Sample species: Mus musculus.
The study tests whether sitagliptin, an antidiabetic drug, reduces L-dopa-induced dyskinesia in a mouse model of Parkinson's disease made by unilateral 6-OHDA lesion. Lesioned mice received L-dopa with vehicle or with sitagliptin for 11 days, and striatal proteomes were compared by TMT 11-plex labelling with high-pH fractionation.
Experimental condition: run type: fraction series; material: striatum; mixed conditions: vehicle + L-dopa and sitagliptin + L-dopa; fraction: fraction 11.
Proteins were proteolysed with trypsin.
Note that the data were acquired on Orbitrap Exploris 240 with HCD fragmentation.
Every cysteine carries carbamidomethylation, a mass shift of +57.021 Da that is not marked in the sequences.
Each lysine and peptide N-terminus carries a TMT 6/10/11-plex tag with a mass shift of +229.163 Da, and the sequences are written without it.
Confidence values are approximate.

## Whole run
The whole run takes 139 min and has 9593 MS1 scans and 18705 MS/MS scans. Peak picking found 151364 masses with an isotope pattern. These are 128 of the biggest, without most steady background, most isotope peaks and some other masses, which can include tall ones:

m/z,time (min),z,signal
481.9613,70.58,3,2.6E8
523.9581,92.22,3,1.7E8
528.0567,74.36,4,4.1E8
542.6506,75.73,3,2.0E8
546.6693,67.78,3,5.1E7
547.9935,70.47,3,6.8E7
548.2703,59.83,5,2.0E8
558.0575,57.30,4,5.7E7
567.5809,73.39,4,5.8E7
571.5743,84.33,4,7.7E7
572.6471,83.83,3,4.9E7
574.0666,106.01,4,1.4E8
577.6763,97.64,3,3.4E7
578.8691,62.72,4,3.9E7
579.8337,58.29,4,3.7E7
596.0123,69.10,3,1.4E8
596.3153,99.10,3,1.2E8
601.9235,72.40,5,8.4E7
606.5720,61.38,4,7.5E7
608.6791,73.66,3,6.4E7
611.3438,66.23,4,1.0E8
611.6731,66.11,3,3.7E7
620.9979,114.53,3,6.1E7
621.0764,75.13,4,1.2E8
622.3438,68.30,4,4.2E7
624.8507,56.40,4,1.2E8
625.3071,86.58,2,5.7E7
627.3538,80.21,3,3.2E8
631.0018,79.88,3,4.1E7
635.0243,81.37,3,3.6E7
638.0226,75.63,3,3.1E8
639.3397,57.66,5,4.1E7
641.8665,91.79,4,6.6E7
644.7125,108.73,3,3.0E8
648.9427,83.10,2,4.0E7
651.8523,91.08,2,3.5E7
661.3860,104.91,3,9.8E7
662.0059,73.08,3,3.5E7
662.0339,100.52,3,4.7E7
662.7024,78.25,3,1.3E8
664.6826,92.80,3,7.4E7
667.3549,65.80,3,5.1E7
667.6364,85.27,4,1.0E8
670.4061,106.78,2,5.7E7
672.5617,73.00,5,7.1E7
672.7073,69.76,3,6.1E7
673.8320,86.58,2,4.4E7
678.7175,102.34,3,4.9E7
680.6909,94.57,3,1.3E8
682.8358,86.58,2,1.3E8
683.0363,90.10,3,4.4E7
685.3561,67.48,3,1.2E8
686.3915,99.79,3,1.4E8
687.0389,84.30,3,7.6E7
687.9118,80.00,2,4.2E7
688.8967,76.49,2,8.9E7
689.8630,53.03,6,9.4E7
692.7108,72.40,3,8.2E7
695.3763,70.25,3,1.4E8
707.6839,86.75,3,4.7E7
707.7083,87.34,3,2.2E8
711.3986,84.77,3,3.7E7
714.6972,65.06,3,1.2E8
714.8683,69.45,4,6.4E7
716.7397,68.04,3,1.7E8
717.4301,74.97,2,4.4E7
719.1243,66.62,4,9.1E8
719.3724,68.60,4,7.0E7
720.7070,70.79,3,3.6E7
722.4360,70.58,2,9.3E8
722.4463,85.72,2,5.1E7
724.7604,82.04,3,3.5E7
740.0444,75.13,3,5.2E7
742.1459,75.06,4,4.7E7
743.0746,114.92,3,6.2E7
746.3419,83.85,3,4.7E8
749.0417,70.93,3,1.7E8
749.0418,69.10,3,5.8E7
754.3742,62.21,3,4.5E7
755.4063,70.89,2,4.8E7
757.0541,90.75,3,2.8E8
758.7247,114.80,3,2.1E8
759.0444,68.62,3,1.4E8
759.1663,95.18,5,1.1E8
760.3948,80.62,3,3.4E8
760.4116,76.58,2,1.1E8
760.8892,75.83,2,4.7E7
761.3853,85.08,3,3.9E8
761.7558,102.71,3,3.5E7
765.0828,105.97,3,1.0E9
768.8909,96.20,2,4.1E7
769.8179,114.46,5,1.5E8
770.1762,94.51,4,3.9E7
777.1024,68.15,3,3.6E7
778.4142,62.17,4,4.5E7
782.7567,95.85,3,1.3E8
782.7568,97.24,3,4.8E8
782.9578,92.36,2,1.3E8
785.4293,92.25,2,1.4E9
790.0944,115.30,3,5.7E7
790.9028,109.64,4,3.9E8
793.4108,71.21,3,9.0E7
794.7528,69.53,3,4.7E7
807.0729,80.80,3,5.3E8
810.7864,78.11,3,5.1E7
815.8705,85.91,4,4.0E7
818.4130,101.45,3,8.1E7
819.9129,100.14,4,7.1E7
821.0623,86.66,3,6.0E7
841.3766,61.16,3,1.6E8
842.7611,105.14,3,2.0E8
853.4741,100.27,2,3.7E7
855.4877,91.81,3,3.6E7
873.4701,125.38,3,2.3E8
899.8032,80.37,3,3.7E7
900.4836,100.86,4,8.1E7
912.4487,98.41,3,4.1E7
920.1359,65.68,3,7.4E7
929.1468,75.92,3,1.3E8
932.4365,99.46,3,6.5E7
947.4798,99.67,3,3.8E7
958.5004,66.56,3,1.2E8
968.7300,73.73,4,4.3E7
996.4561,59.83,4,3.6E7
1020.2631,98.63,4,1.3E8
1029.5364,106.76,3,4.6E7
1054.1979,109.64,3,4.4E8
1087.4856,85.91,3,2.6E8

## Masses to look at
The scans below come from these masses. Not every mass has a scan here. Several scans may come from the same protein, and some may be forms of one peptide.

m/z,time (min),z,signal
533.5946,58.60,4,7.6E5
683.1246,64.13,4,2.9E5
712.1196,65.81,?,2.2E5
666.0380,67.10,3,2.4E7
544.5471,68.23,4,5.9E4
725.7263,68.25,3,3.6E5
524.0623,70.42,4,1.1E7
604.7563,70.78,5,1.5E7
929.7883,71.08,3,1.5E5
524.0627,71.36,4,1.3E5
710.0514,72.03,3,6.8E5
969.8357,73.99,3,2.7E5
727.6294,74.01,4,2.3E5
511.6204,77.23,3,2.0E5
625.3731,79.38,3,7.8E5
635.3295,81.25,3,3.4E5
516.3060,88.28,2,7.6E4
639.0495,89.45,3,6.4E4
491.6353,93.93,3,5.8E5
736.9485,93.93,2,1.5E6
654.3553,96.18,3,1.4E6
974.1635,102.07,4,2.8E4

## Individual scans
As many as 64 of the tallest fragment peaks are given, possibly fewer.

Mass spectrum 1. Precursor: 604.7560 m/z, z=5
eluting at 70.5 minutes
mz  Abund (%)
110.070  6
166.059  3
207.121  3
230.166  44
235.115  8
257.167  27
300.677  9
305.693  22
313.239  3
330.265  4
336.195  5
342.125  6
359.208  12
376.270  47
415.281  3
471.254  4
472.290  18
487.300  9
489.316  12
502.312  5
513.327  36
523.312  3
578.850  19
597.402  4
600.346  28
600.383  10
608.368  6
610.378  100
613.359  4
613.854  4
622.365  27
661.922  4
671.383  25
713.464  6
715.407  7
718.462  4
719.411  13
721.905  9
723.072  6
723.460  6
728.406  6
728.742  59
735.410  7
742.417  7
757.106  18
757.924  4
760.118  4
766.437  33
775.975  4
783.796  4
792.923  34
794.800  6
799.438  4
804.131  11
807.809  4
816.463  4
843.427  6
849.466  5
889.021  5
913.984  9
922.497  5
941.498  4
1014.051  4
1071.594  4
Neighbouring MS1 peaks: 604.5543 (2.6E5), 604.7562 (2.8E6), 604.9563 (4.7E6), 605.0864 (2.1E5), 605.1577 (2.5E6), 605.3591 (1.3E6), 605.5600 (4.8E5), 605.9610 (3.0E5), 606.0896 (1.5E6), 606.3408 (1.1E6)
Best match: ELQAAGKSPEDLEKLLPHK, secure
Assigned peaks: y3 610.378; b14^3 728.742; y1 376.270; intact tag 230.166; y2 513.327; b11^2 792.923; b15^3 766.437; b3 600.346; y2^2 257.167; b8^2 622.365; b4 671.383; y3^2 305.693; b7^2 578.850; b2 472.290; b1 359.208; b16^3 804.131; internal LEK 600.383; internal EK 487.300; b13^2 913.984; internal PH 235.115; b10^2 735.410; internal DLEK 715.407; b5 742.417; internal PED 342.125; y4 723.460; H immonium 110.070; internal LEKL 713.464; internal GKS 502.312; b12^2 849.466; y11^2 889.021; y6^2 597.402; y7^2 661.922; internal PEDLEK 941.498; b8-17^2 613.854; y15^3 783.796; y14^3 760.118; b6 799.438; b8-18^2 613.359; y9^2 775.975; y8^2 718.462; internal PH-28 207.121; internal GK 415.281

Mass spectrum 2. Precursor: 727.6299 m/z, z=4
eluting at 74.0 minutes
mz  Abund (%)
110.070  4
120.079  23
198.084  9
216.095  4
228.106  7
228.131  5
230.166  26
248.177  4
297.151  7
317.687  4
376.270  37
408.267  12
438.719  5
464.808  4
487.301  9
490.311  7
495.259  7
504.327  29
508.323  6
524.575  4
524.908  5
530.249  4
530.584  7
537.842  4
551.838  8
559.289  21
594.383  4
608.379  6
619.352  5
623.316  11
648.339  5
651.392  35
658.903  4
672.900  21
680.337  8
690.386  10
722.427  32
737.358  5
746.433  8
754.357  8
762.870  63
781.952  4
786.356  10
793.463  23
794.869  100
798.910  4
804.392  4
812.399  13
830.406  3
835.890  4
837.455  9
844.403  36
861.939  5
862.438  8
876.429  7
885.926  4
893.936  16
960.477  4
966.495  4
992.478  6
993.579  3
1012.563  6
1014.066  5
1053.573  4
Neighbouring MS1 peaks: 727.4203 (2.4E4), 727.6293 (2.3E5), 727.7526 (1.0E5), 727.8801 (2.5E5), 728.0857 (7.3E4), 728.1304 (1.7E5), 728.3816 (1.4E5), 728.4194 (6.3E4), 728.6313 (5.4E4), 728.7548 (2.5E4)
Best match: M[+15.9949]RVEDIQQNNDVVQSLAAFQK, secure
Assigned peaks: b11^2 794.869; y1 376.270; b12^2 844.403; y3 651.392; y4 722.427; y2 504.327; intact tag 230.166; F immonium 120.079; y5 793.463; b7^2 559.289; b13^2 893.936; b8^2 623.316; b11-17^2 786.356; internal QS-18 198.084; y2-17 487.301; b9^2 680.337; b6^2 495.259; b5 876.429; b15-18^2 992.478; b10^2 737.358; b5^2 438.719; internal VQ 228.131; b7-64 1053.573; b12-17^2 835.890; y3-17^2 317.687; internal QS 216.095; y7 993.579

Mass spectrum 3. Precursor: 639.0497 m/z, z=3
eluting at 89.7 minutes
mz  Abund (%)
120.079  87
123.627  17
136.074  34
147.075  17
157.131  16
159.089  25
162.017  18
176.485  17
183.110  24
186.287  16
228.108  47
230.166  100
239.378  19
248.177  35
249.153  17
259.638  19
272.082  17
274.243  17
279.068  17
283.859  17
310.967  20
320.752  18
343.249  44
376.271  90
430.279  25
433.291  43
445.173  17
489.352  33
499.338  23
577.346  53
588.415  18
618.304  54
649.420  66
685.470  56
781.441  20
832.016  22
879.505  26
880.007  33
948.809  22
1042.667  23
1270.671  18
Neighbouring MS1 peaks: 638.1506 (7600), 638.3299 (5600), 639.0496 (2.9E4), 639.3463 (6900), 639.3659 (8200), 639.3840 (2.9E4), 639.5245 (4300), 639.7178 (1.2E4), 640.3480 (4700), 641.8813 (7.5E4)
Best match: LCDVRPFLPVLK, secure
Assigned peaks: intact tag 230.166; y1 376.271; F immonium 120.079; y9^2 649.420; y4 685.470; b3 618.304; b1 343.249; y2 489.352; y7 1042.667; y3 588.415

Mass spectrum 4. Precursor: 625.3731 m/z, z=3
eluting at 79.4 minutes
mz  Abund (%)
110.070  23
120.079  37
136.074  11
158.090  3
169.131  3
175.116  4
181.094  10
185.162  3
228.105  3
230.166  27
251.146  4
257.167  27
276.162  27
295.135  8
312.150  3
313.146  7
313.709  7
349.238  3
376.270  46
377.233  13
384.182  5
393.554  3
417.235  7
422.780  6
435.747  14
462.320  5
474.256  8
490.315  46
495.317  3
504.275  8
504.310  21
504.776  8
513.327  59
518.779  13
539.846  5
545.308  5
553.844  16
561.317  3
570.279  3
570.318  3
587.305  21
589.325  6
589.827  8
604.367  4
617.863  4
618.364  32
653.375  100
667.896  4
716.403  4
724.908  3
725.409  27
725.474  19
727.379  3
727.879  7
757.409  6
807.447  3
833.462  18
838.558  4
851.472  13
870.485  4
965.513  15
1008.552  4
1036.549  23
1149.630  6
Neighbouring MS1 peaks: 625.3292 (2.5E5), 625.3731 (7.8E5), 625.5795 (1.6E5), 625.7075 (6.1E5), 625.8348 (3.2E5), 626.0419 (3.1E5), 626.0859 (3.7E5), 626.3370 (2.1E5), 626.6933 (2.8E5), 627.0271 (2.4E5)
Best match: FLYPTNALVIHK, secure
Assigned peaks: b3 653.375; y2 513.327; y1 376.270; b2 490.315; F immonium 120.079; y2^2 257.167; intact tag 230.166; H immonium 110.070; b7 1036.549; y4 725.474; b5-18 833.462; y8-18^2 553.844; b6 965.513; b1 377.233; b5 851.472; Y immonium 136.074; internal PTN-18 295.135; y3^2 313.709; internal PTN 313.146; b8 1149.630; a2 462.320; internal PTNA 384.182; a7 1008.552; y5 838.558; internal IH 251.146; y2-18 495.317; a1 349.238

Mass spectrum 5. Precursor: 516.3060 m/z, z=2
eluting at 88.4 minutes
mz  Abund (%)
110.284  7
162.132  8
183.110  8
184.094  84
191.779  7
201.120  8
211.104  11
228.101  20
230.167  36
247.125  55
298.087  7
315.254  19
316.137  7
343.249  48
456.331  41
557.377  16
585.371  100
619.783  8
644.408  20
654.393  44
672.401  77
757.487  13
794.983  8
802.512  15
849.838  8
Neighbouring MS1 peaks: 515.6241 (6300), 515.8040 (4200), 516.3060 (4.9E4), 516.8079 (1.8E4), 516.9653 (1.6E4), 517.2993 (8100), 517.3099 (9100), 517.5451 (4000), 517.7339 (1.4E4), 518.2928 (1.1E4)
Best match: LILSEVE, uncertain; alternatively ILLSEVE, uncertain
Assigned peaks (best match): y2 247.125; b1 343.249; b2 456.331; a1 315.254

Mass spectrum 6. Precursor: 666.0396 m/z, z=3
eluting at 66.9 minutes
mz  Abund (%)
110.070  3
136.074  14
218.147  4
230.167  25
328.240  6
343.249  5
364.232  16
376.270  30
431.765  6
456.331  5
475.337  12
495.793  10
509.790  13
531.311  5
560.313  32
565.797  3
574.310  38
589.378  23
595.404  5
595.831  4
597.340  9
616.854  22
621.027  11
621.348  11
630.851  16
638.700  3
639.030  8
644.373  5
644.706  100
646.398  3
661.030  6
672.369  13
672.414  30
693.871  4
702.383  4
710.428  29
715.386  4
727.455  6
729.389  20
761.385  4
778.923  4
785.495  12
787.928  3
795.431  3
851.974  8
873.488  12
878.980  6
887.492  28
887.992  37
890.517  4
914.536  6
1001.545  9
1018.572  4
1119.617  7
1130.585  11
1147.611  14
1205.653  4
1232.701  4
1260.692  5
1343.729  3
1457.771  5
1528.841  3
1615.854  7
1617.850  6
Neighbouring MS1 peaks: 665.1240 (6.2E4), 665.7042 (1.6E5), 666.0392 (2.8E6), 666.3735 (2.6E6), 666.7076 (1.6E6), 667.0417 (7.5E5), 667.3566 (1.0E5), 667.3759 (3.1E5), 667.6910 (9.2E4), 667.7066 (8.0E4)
Best match: LLRDYQELM[+15.9949]NVK, secure
Assigned peaks: precursor-64^3 644.706; b7^2 574.310; y4-64 672.414; y1 376.270; b4-17 710.428; intact tag 230.167; y3 589.378; b4^2 364.232; b8^2 630.851; b7 1147.611; Y immonium 136.074; b6^2 509.790; b5-17 873.488; y2 475.337; y5-64 785.495; b7-17 1130.585; b6-17 1001.545; a7 1119.617; b4 727.455; y6-64 914.536; b8 1260.692; b1 343.249; b10-64 1457.771; b3-17 595.404; b2 456.331; a8 1232.701; b5 890.517; y8-64 1205.653; b10^2 761.385; b6 1018.572; b9-64 1343.729; b7-17^2 565.797

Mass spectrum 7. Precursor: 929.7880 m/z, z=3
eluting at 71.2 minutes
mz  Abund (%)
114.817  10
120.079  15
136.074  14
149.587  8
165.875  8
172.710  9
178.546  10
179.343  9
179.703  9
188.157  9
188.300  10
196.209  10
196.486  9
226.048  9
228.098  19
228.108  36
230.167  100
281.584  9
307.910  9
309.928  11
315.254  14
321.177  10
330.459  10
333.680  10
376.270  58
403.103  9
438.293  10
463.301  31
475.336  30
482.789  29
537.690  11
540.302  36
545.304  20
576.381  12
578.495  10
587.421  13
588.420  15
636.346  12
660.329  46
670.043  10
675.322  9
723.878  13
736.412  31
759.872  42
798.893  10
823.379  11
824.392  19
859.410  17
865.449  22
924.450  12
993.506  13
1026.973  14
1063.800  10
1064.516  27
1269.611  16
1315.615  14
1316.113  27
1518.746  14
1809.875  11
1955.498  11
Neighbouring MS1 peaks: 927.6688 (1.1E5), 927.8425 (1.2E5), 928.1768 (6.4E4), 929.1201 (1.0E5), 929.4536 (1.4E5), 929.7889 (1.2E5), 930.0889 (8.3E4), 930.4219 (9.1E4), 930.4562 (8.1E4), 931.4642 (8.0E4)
Best match: ISDDSRTASQLDEFQECLSK, secure
Assigned peaks: intact tag 230.167; y1 376.270; b4 660.329; b12^2 759.872; y2 463.301; y4 736.412; y16^2 1064.516; y5 865.449; b3 545.304; b13^2 824.392; y8 1269.611; F immonium 120.079; b12 1518.746; a1 315.254; y6 993.506; y3 576.381

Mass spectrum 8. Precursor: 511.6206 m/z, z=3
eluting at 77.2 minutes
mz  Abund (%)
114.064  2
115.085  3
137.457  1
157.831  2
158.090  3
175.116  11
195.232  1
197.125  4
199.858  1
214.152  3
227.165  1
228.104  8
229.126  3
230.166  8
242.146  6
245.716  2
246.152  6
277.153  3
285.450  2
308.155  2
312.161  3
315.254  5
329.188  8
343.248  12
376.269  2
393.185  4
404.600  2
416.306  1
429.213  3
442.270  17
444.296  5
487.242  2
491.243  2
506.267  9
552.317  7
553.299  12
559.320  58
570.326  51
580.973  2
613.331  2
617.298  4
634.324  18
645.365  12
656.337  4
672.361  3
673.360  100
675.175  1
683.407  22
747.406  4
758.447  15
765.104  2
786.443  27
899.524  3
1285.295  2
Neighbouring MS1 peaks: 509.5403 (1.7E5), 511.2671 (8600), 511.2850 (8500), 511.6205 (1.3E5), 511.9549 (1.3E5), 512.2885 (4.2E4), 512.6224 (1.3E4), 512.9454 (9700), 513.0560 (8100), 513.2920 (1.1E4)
Best match: ITDNLLQLM[+15.9949]AR, secure
Assigned peaks: b4 673.360; b3 559.320; y5-64 570.326; b5 786.443; y6-64 683.407; y5 634.324; y4-64 442.270; a5 758.447; a4 645.365; b1 343.248; y1 175.116; y4 506.267; y3-64 329.188; intact tag 230.166; internal LQ 242.146; y2 246.152; a1 315.254; b2 444.296; y5-17 617.298; y6 747.406; y3 393.185; b4-17 656.337; y1-17 158.090; internal LQ-28 214.152; b6 899.524; y2-17 229.126

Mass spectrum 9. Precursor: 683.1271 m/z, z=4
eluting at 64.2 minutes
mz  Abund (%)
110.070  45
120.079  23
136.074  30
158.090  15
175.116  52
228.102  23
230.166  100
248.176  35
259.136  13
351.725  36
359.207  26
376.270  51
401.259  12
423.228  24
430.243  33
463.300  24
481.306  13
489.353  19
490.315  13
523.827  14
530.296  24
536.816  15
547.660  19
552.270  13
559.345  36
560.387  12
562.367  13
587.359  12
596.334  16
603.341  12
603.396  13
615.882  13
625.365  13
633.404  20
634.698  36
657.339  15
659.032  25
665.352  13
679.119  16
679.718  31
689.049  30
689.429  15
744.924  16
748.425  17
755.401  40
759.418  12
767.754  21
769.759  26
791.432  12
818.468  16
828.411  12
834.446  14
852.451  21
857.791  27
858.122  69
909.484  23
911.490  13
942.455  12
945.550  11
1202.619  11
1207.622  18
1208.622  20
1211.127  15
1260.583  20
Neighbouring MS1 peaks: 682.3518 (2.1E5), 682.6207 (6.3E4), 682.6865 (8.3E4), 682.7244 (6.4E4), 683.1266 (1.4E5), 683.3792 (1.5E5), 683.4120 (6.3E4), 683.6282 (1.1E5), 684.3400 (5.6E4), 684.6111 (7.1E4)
Best match: EAPIDKKGNFNYIEFTR, secure
Assigned peaks: intact tag 230.166; y1 175.116; b5 755.401; b11^3 634.698; b2 430.243; Y immonium 136.074; b12^3 689.049; b14^3 769.759; b1 359.207; y12^3 659.032; y3 423.228; F immonium 120.079; y10 1260.583; b9^3 547.660; y1-17 158.090; y5 665.352; y4 552.270; y2-17 259.136; y7 942.455; y6 828.411

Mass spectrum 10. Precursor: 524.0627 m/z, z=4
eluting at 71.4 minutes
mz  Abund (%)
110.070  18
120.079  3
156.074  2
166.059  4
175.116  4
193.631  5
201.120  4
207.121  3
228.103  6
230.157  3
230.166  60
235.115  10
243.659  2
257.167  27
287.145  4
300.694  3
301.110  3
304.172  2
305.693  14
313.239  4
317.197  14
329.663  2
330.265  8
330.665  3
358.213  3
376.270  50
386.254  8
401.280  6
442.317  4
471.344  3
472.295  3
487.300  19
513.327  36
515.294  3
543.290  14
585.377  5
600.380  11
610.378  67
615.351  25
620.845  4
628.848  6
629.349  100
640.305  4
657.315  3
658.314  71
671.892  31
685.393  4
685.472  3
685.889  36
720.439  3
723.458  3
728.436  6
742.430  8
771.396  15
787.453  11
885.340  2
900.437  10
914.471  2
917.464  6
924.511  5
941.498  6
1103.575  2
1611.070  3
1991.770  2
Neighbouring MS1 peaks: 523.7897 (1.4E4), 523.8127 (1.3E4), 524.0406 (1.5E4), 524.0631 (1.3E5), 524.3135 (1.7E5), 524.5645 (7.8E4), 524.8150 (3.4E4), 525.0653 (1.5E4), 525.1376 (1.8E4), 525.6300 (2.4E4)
Relative to scan 1, this peptide measures about 926.52 Da lighter. The peaks in common include scan 1's y1, y2, y2^2, y3, y3^2 and y4.
Best match: SPEDLEKLLPHK, secure
Assigned peaks: b7^2 629.349; b4 658.314; y3 610.378; intact tag 230.166; y1 376.270; b8^2 685.889; y2 513.327; y2^2 257.167; internal EK 487.300; H immonium 110.070; b5 771.396; y3^2 305.693; b1 317.197; b3 543.290; internal LEK 600.380; b6 900.437; internal PH 235.115; b9^2 742.430; a2 386.254; internal PEDLEK 941.498; b4-18 640.305; a3 515.294; internal PH-28 207.121; y4 723.458; internal KL 471.344

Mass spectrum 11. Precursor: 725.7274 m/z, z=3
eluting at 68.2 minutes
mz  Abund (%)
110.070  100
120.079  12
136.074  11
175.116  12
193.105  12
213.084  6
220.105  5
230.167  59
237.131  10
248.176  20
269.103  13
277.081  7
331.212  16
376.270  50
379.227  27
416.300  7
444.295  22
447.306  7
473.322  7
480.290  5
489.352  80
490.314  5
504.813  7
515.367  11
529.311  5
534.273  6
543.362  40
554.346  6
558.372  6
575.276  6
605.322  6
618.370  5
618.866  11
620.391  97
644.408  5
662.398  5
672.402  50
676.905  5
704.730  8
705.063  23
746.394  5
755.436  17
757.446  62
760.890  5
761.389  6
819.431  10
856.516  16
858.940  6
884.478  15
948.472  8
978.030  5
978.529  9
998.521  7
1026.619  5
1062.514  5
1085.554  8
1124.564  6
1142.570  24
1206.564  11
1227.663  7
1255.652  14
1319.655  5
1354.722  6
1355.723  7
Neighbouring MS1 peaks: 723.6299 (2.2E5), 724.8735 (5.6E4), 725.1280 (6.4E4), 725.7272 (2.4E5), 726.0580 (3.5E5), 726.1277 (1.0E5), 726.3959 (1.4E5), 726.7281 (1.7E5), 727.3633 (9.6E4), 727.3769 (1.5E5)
Best match: TIVEM[+15.9949]ENSGLVHMLK, secure
Assigned peaks: H immonium 110.070; y3 620.391; y2 489.352; y4 757.446; intact tag 230.167; y1 376.270; b4 672.402; b3 543.362; y4^2 379.227; b9-64 1142.570; b2 444.295; b5-64 755.436; b1 331.212; y5 856.516; b6-64 884.478; b10-64 1255.652; internal HM 269.103; b9 1206.564; a3 515.367; internal VH 237.131; b5 819.431; b8-64 1085.554; b6 948.472; b7-64 998.521; internal EM[+15.9949] 277.081; b11-64+i 1355.723; a2 416.300; b11-64 1354.722; a4 644.408; b10 1319.655; y7 1026.619; b7 1062.514

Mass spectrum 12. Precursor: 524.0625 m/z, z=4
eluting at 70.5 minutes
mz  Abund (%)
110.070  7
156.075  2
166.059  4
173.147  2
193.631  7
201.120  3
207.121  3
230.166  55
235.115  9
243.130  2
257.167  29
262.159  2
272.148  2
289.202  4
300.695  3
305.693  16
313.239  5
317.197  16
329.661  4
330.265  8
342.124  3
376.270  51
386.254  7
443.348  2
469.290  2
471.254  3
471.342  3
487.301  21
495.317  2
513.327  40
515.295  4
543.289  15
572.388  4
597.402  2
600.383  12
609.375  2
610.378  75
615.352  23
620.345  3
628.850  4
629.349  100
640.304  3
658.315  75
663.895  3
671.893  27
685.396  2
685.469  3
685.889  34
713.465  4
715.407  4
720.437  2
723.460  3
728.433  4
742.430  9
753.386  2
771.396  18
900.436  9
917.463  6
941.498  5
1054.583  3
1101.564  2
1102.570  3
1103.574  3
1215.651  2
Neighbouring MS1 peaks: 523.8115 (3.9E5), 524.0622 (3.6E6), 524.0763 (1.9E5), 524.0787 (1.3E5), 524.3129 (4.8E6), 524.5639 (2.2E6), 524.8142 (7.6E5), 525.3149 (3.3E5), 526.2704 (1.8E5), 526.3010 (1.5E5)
Same precursor as scan 10. Recurring here: scan 10's b8^2, b9^2, y1, y2, y2^2, y3, y3^2 and y4.
Best match: SPEDLEKLLPHK, secure
Assigned peaks: b7^2 629.349; y3 610.378; b4 658.315; intact tag 230.166; y1 376.270; y2 513.327; b8^2 685.889; y2^2 257.167; internal EK 487.301; b5 771.396; b1 317.197; y3^2 305.693; b3 543.289; internal LEK 600.383; b9^2 742.430; internal PH 235.115; b6 900.436; H immonium 110.070; a2 386.254; internal PEDLEK 941.498; a3 515.295; internal LEKL 713.465; internal DLEK 715.407; a1 289.202; b4-18 640.304; internal PH-28 207.121; internal PED 342.124; y4 723.460; b7-18^2 620.345; internal KL 471.342; internal KL-28 443.348; internal EK-18 469.290; internal LE 243.130; y2-18 495.317; y6^2 597.402; b5-18 753.386

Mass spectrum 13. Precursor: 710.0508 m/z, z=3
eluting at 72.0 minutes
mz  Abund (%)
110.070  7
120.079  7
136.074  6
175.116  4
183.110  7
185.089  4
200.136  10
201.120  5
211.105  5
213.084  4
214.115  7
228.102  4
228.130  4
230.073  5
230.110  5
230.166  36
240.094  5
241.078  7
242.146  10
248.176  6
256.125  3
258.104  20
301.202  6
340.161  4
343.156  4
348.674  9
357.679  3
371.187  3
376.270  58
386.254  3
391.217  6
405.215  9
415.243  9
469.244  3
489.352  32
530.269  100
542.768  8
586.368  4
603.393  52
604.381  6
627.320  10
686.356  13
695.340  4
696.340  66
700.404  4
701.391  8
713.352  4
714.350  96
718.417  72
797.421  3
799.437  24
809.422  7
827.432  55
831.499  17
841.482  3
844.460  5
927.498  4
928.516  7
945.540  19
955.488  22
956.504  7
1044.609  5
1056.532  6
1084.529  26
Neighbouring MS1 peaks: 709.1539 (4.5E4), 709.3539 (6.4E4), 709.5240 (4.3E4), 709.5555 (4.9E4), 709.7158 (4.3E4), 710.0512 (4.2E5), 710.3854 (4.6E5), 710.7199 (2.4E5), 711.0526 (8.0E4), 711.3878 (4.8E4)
Best match: ANDPSLQEVNLN[+0.9840]NIK, probable
Assigned peaks: b3 530.269; b5 714.350; y4 718.417; b5-18 696.340; y1 376.270; b6 827.432; y3 603.393; intact tag 230.166; y2 489.352; b8 1084.529; a6 799.437; b7 955.488; internal QE 258.104; y6 945.540; y5 831.499; a5 686.356; internal LQ 242.146; internal NL-28 200.136; b4 627.320; b2 415.243; y4-17 701.391; y6-17 928.516; internal VN 214.115; internal SL-18 183.110; b6-18 809.422; b1 301.202; a8 1056.532; internal SL 201.120; y7 1044.609; internal QE-28 230.110; internal ND 230.073; internal QE-18 240.094; a7 927.498; y4-18 700.404; internal DP 213.084; y3-17 586.368; internal PS 185.089; internal EVN 343.156; internal NL 228.130; internal LQE 371.187

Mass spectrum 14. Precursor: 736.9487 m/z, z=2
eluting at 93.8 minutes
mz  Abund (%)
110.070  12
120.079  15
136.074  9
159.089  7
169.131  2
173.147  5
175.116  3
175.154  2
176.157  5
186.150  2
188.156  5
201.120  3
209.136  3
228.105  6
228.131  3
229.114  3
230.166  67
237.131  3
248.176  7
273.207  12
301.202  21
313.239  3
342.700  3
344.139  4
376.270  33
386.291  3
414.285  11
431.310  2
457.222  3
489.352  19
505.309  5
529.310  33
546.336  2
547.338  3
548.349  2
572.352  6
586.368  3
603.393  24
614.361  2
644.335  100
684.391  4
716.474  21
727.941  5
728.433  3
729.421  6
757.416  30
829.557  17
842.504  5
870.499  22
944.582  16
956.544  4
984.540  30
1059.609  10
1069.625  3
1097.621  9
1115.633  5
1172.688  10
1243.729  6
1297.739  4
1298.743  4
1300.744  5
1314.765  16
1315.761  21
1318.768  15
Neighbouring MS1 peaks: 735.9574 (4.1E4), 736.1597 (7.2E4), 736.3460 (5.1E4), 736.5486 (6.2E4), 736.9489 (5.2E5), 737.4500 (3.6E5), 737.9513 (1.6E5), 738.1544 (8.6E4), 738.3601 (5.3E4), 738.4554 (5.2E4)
Best match: ALDDILNLK, secure
Assigned peaks: b4 644.335; intact tag 230.166; b3 529.310; y1 376.270; b5 757.416; b7 984.540; y3 603.393; b6 870.499; b1 301.202; y4 716.474; y2 489.352; y5 829.557; y6 944.582; a1 273.207; b2 414.285; y8 1172.688; y7 1059.609; b8 1097.621; a5 729.421; a6 842.504; precursor-18^2 727.941; internal LDD 344.139; a7 956.544; precursor-17^2 728.433; y3-17 586.368; a8 1069.625; a2 386.291; internal LD 229.114; internal LD-28 201.120; internal LDDI 457.222; internal LN 228.131

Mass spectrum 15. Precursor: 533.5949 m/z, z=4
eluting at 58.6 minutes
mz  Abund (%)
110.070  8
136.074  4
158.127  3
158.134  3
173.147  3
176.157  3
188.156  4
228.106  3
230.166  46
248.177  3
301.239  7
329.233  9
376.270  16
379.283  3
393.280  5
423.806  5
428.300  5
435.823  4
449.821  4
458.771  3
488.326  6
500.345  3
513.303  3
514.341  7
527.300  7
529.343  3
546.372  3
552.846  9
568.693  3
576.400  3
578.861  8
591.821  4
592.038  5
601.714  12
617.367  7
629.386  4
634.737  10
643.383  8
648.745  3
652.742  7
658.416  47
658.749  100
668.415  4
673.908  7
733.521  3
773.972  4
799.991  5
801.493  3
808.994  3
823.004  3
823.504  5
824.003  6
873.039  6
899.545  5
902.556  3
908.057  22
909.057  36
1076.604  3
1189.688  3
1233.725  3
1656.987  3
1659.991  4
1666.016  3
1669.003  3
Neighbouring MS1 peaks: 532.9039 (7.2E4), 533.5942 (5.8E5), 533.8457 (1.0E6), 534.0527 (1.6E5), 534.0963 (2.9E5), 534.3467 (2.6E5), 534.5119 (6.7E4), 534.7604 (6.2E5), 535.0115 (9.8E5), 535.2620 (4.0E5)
Best match: VVKLEEELKK, secure
Assigned peaks: intact tag 230.166; y1 376.270; y9^3 601.714; b1 329.233; y5^2 552.846; b7^2 643.383; b6^2 578.861; a1 301.239; y7^2 673.908; b5^2 514.341; y6^2 617.367; y4^2 488.326; y3^2 423.806; b3^2 393.280; b2 428.300; b4^2 449.821; y2 733.521; y6 1233.725; precursor-17^4 529.343; y8^3 568.693

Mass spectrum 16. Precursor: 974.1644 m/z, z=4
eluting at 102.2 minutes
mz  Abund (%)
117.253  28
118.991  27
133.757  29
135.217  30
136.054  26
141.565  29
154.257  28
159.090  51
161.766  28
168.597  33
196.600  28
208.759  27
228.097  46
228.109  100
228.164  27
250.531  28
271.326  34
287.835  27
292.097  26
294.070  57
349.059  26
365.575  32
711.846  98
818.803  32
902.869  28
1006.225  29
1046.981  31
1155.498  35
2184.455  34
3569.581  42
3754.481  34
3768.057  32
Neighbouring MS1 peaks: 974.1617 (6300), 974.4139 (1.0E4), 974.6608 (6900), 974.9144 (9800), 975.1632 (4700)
Best match: EQDRSFTTLDWSWLQMEDEERCSLEQACD, uncertain
Assigned peaks: b10^2 711.846; y2 294.070; W immonium 159.090

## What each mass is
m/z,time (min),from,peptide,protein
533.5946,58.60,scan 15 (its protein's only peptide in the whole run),VVKLEEELKK,Amot (rests on one peptide)
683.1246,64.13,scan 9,EAPIDKKGNFNYIEFTR,Myl12a
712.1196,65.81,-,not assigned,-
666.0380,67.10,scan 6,LLRDYQELM[+15.9949]NVK,"KRT2 of Homo sapiens (or a close relative), a contaminant"
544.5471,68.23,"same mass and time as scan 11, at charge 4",TIVEM[+15.9949]ENSGLVHMLK,Cul3
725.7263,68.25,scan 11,TIVEM[+15.9949]ENSGLVHMLK,Cul3
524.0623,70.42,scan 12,SPEDLEKLLPHK,Gpi
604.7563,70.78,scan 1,ELQAAGKSPEDLEKLLPHK,Gpi
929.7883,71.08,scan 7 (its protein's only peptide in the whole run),ISDDSRTASQLDEFQECLSK,Cop1 (rests on one peptide)
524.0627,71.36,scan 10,SPEDLEKLLPHK,Gpi
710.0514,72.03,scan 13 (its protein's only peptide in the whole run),ANDPSLQEVNLN[+0.9840]NIK,Tmod2 (rests on one peptide)
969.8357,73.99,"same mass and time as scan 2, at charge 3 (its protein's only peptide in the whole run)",M[+15.9949]RVEDIQQNNDVVQSLAAFQK,Bfar (rests on one peptide)
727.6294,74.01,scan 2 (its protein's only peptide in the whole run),M[+15.9949]RVEDIQQNNDVVQSLAAFQK,Bfar (rests on one peptide)
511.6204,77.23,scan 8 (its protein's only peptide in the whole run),ITDNLLQLM[+15.9949]AR,Mon1a (rests on one peptide)
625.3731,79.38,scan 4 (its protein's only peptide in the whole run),FLYPTNALVIHK,Cables2 (rests on one peptide)
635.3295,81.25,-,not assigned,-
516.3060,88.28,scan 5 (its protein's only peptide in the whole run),LILSEVE (only a guess),"6820408C15Rik protein (B2RQ99), if the peptide is right (rests on one peptide)"
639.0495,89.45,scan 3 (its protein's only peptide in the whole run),LCDVRPFLPVLK,Pik3cb (rests on one peptide)
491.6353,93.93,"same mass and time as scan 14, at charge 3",ALDDILNLK,Ikbkb
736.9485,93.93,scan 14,ALDDILNLK,Ikbkb
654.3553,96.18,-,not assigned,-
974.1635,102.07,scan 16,EQDRSFTTLDWSWLQMEDEERCSLEQACD (uncertain),"Ikbkb, if the peptide is right"

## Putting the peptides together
- Scans 1, 10 and 12: 2 peptides of Glucose-6-phosphate isomerase (Gpi, P06745). These scans cover residues 448-466 of its 558 residues.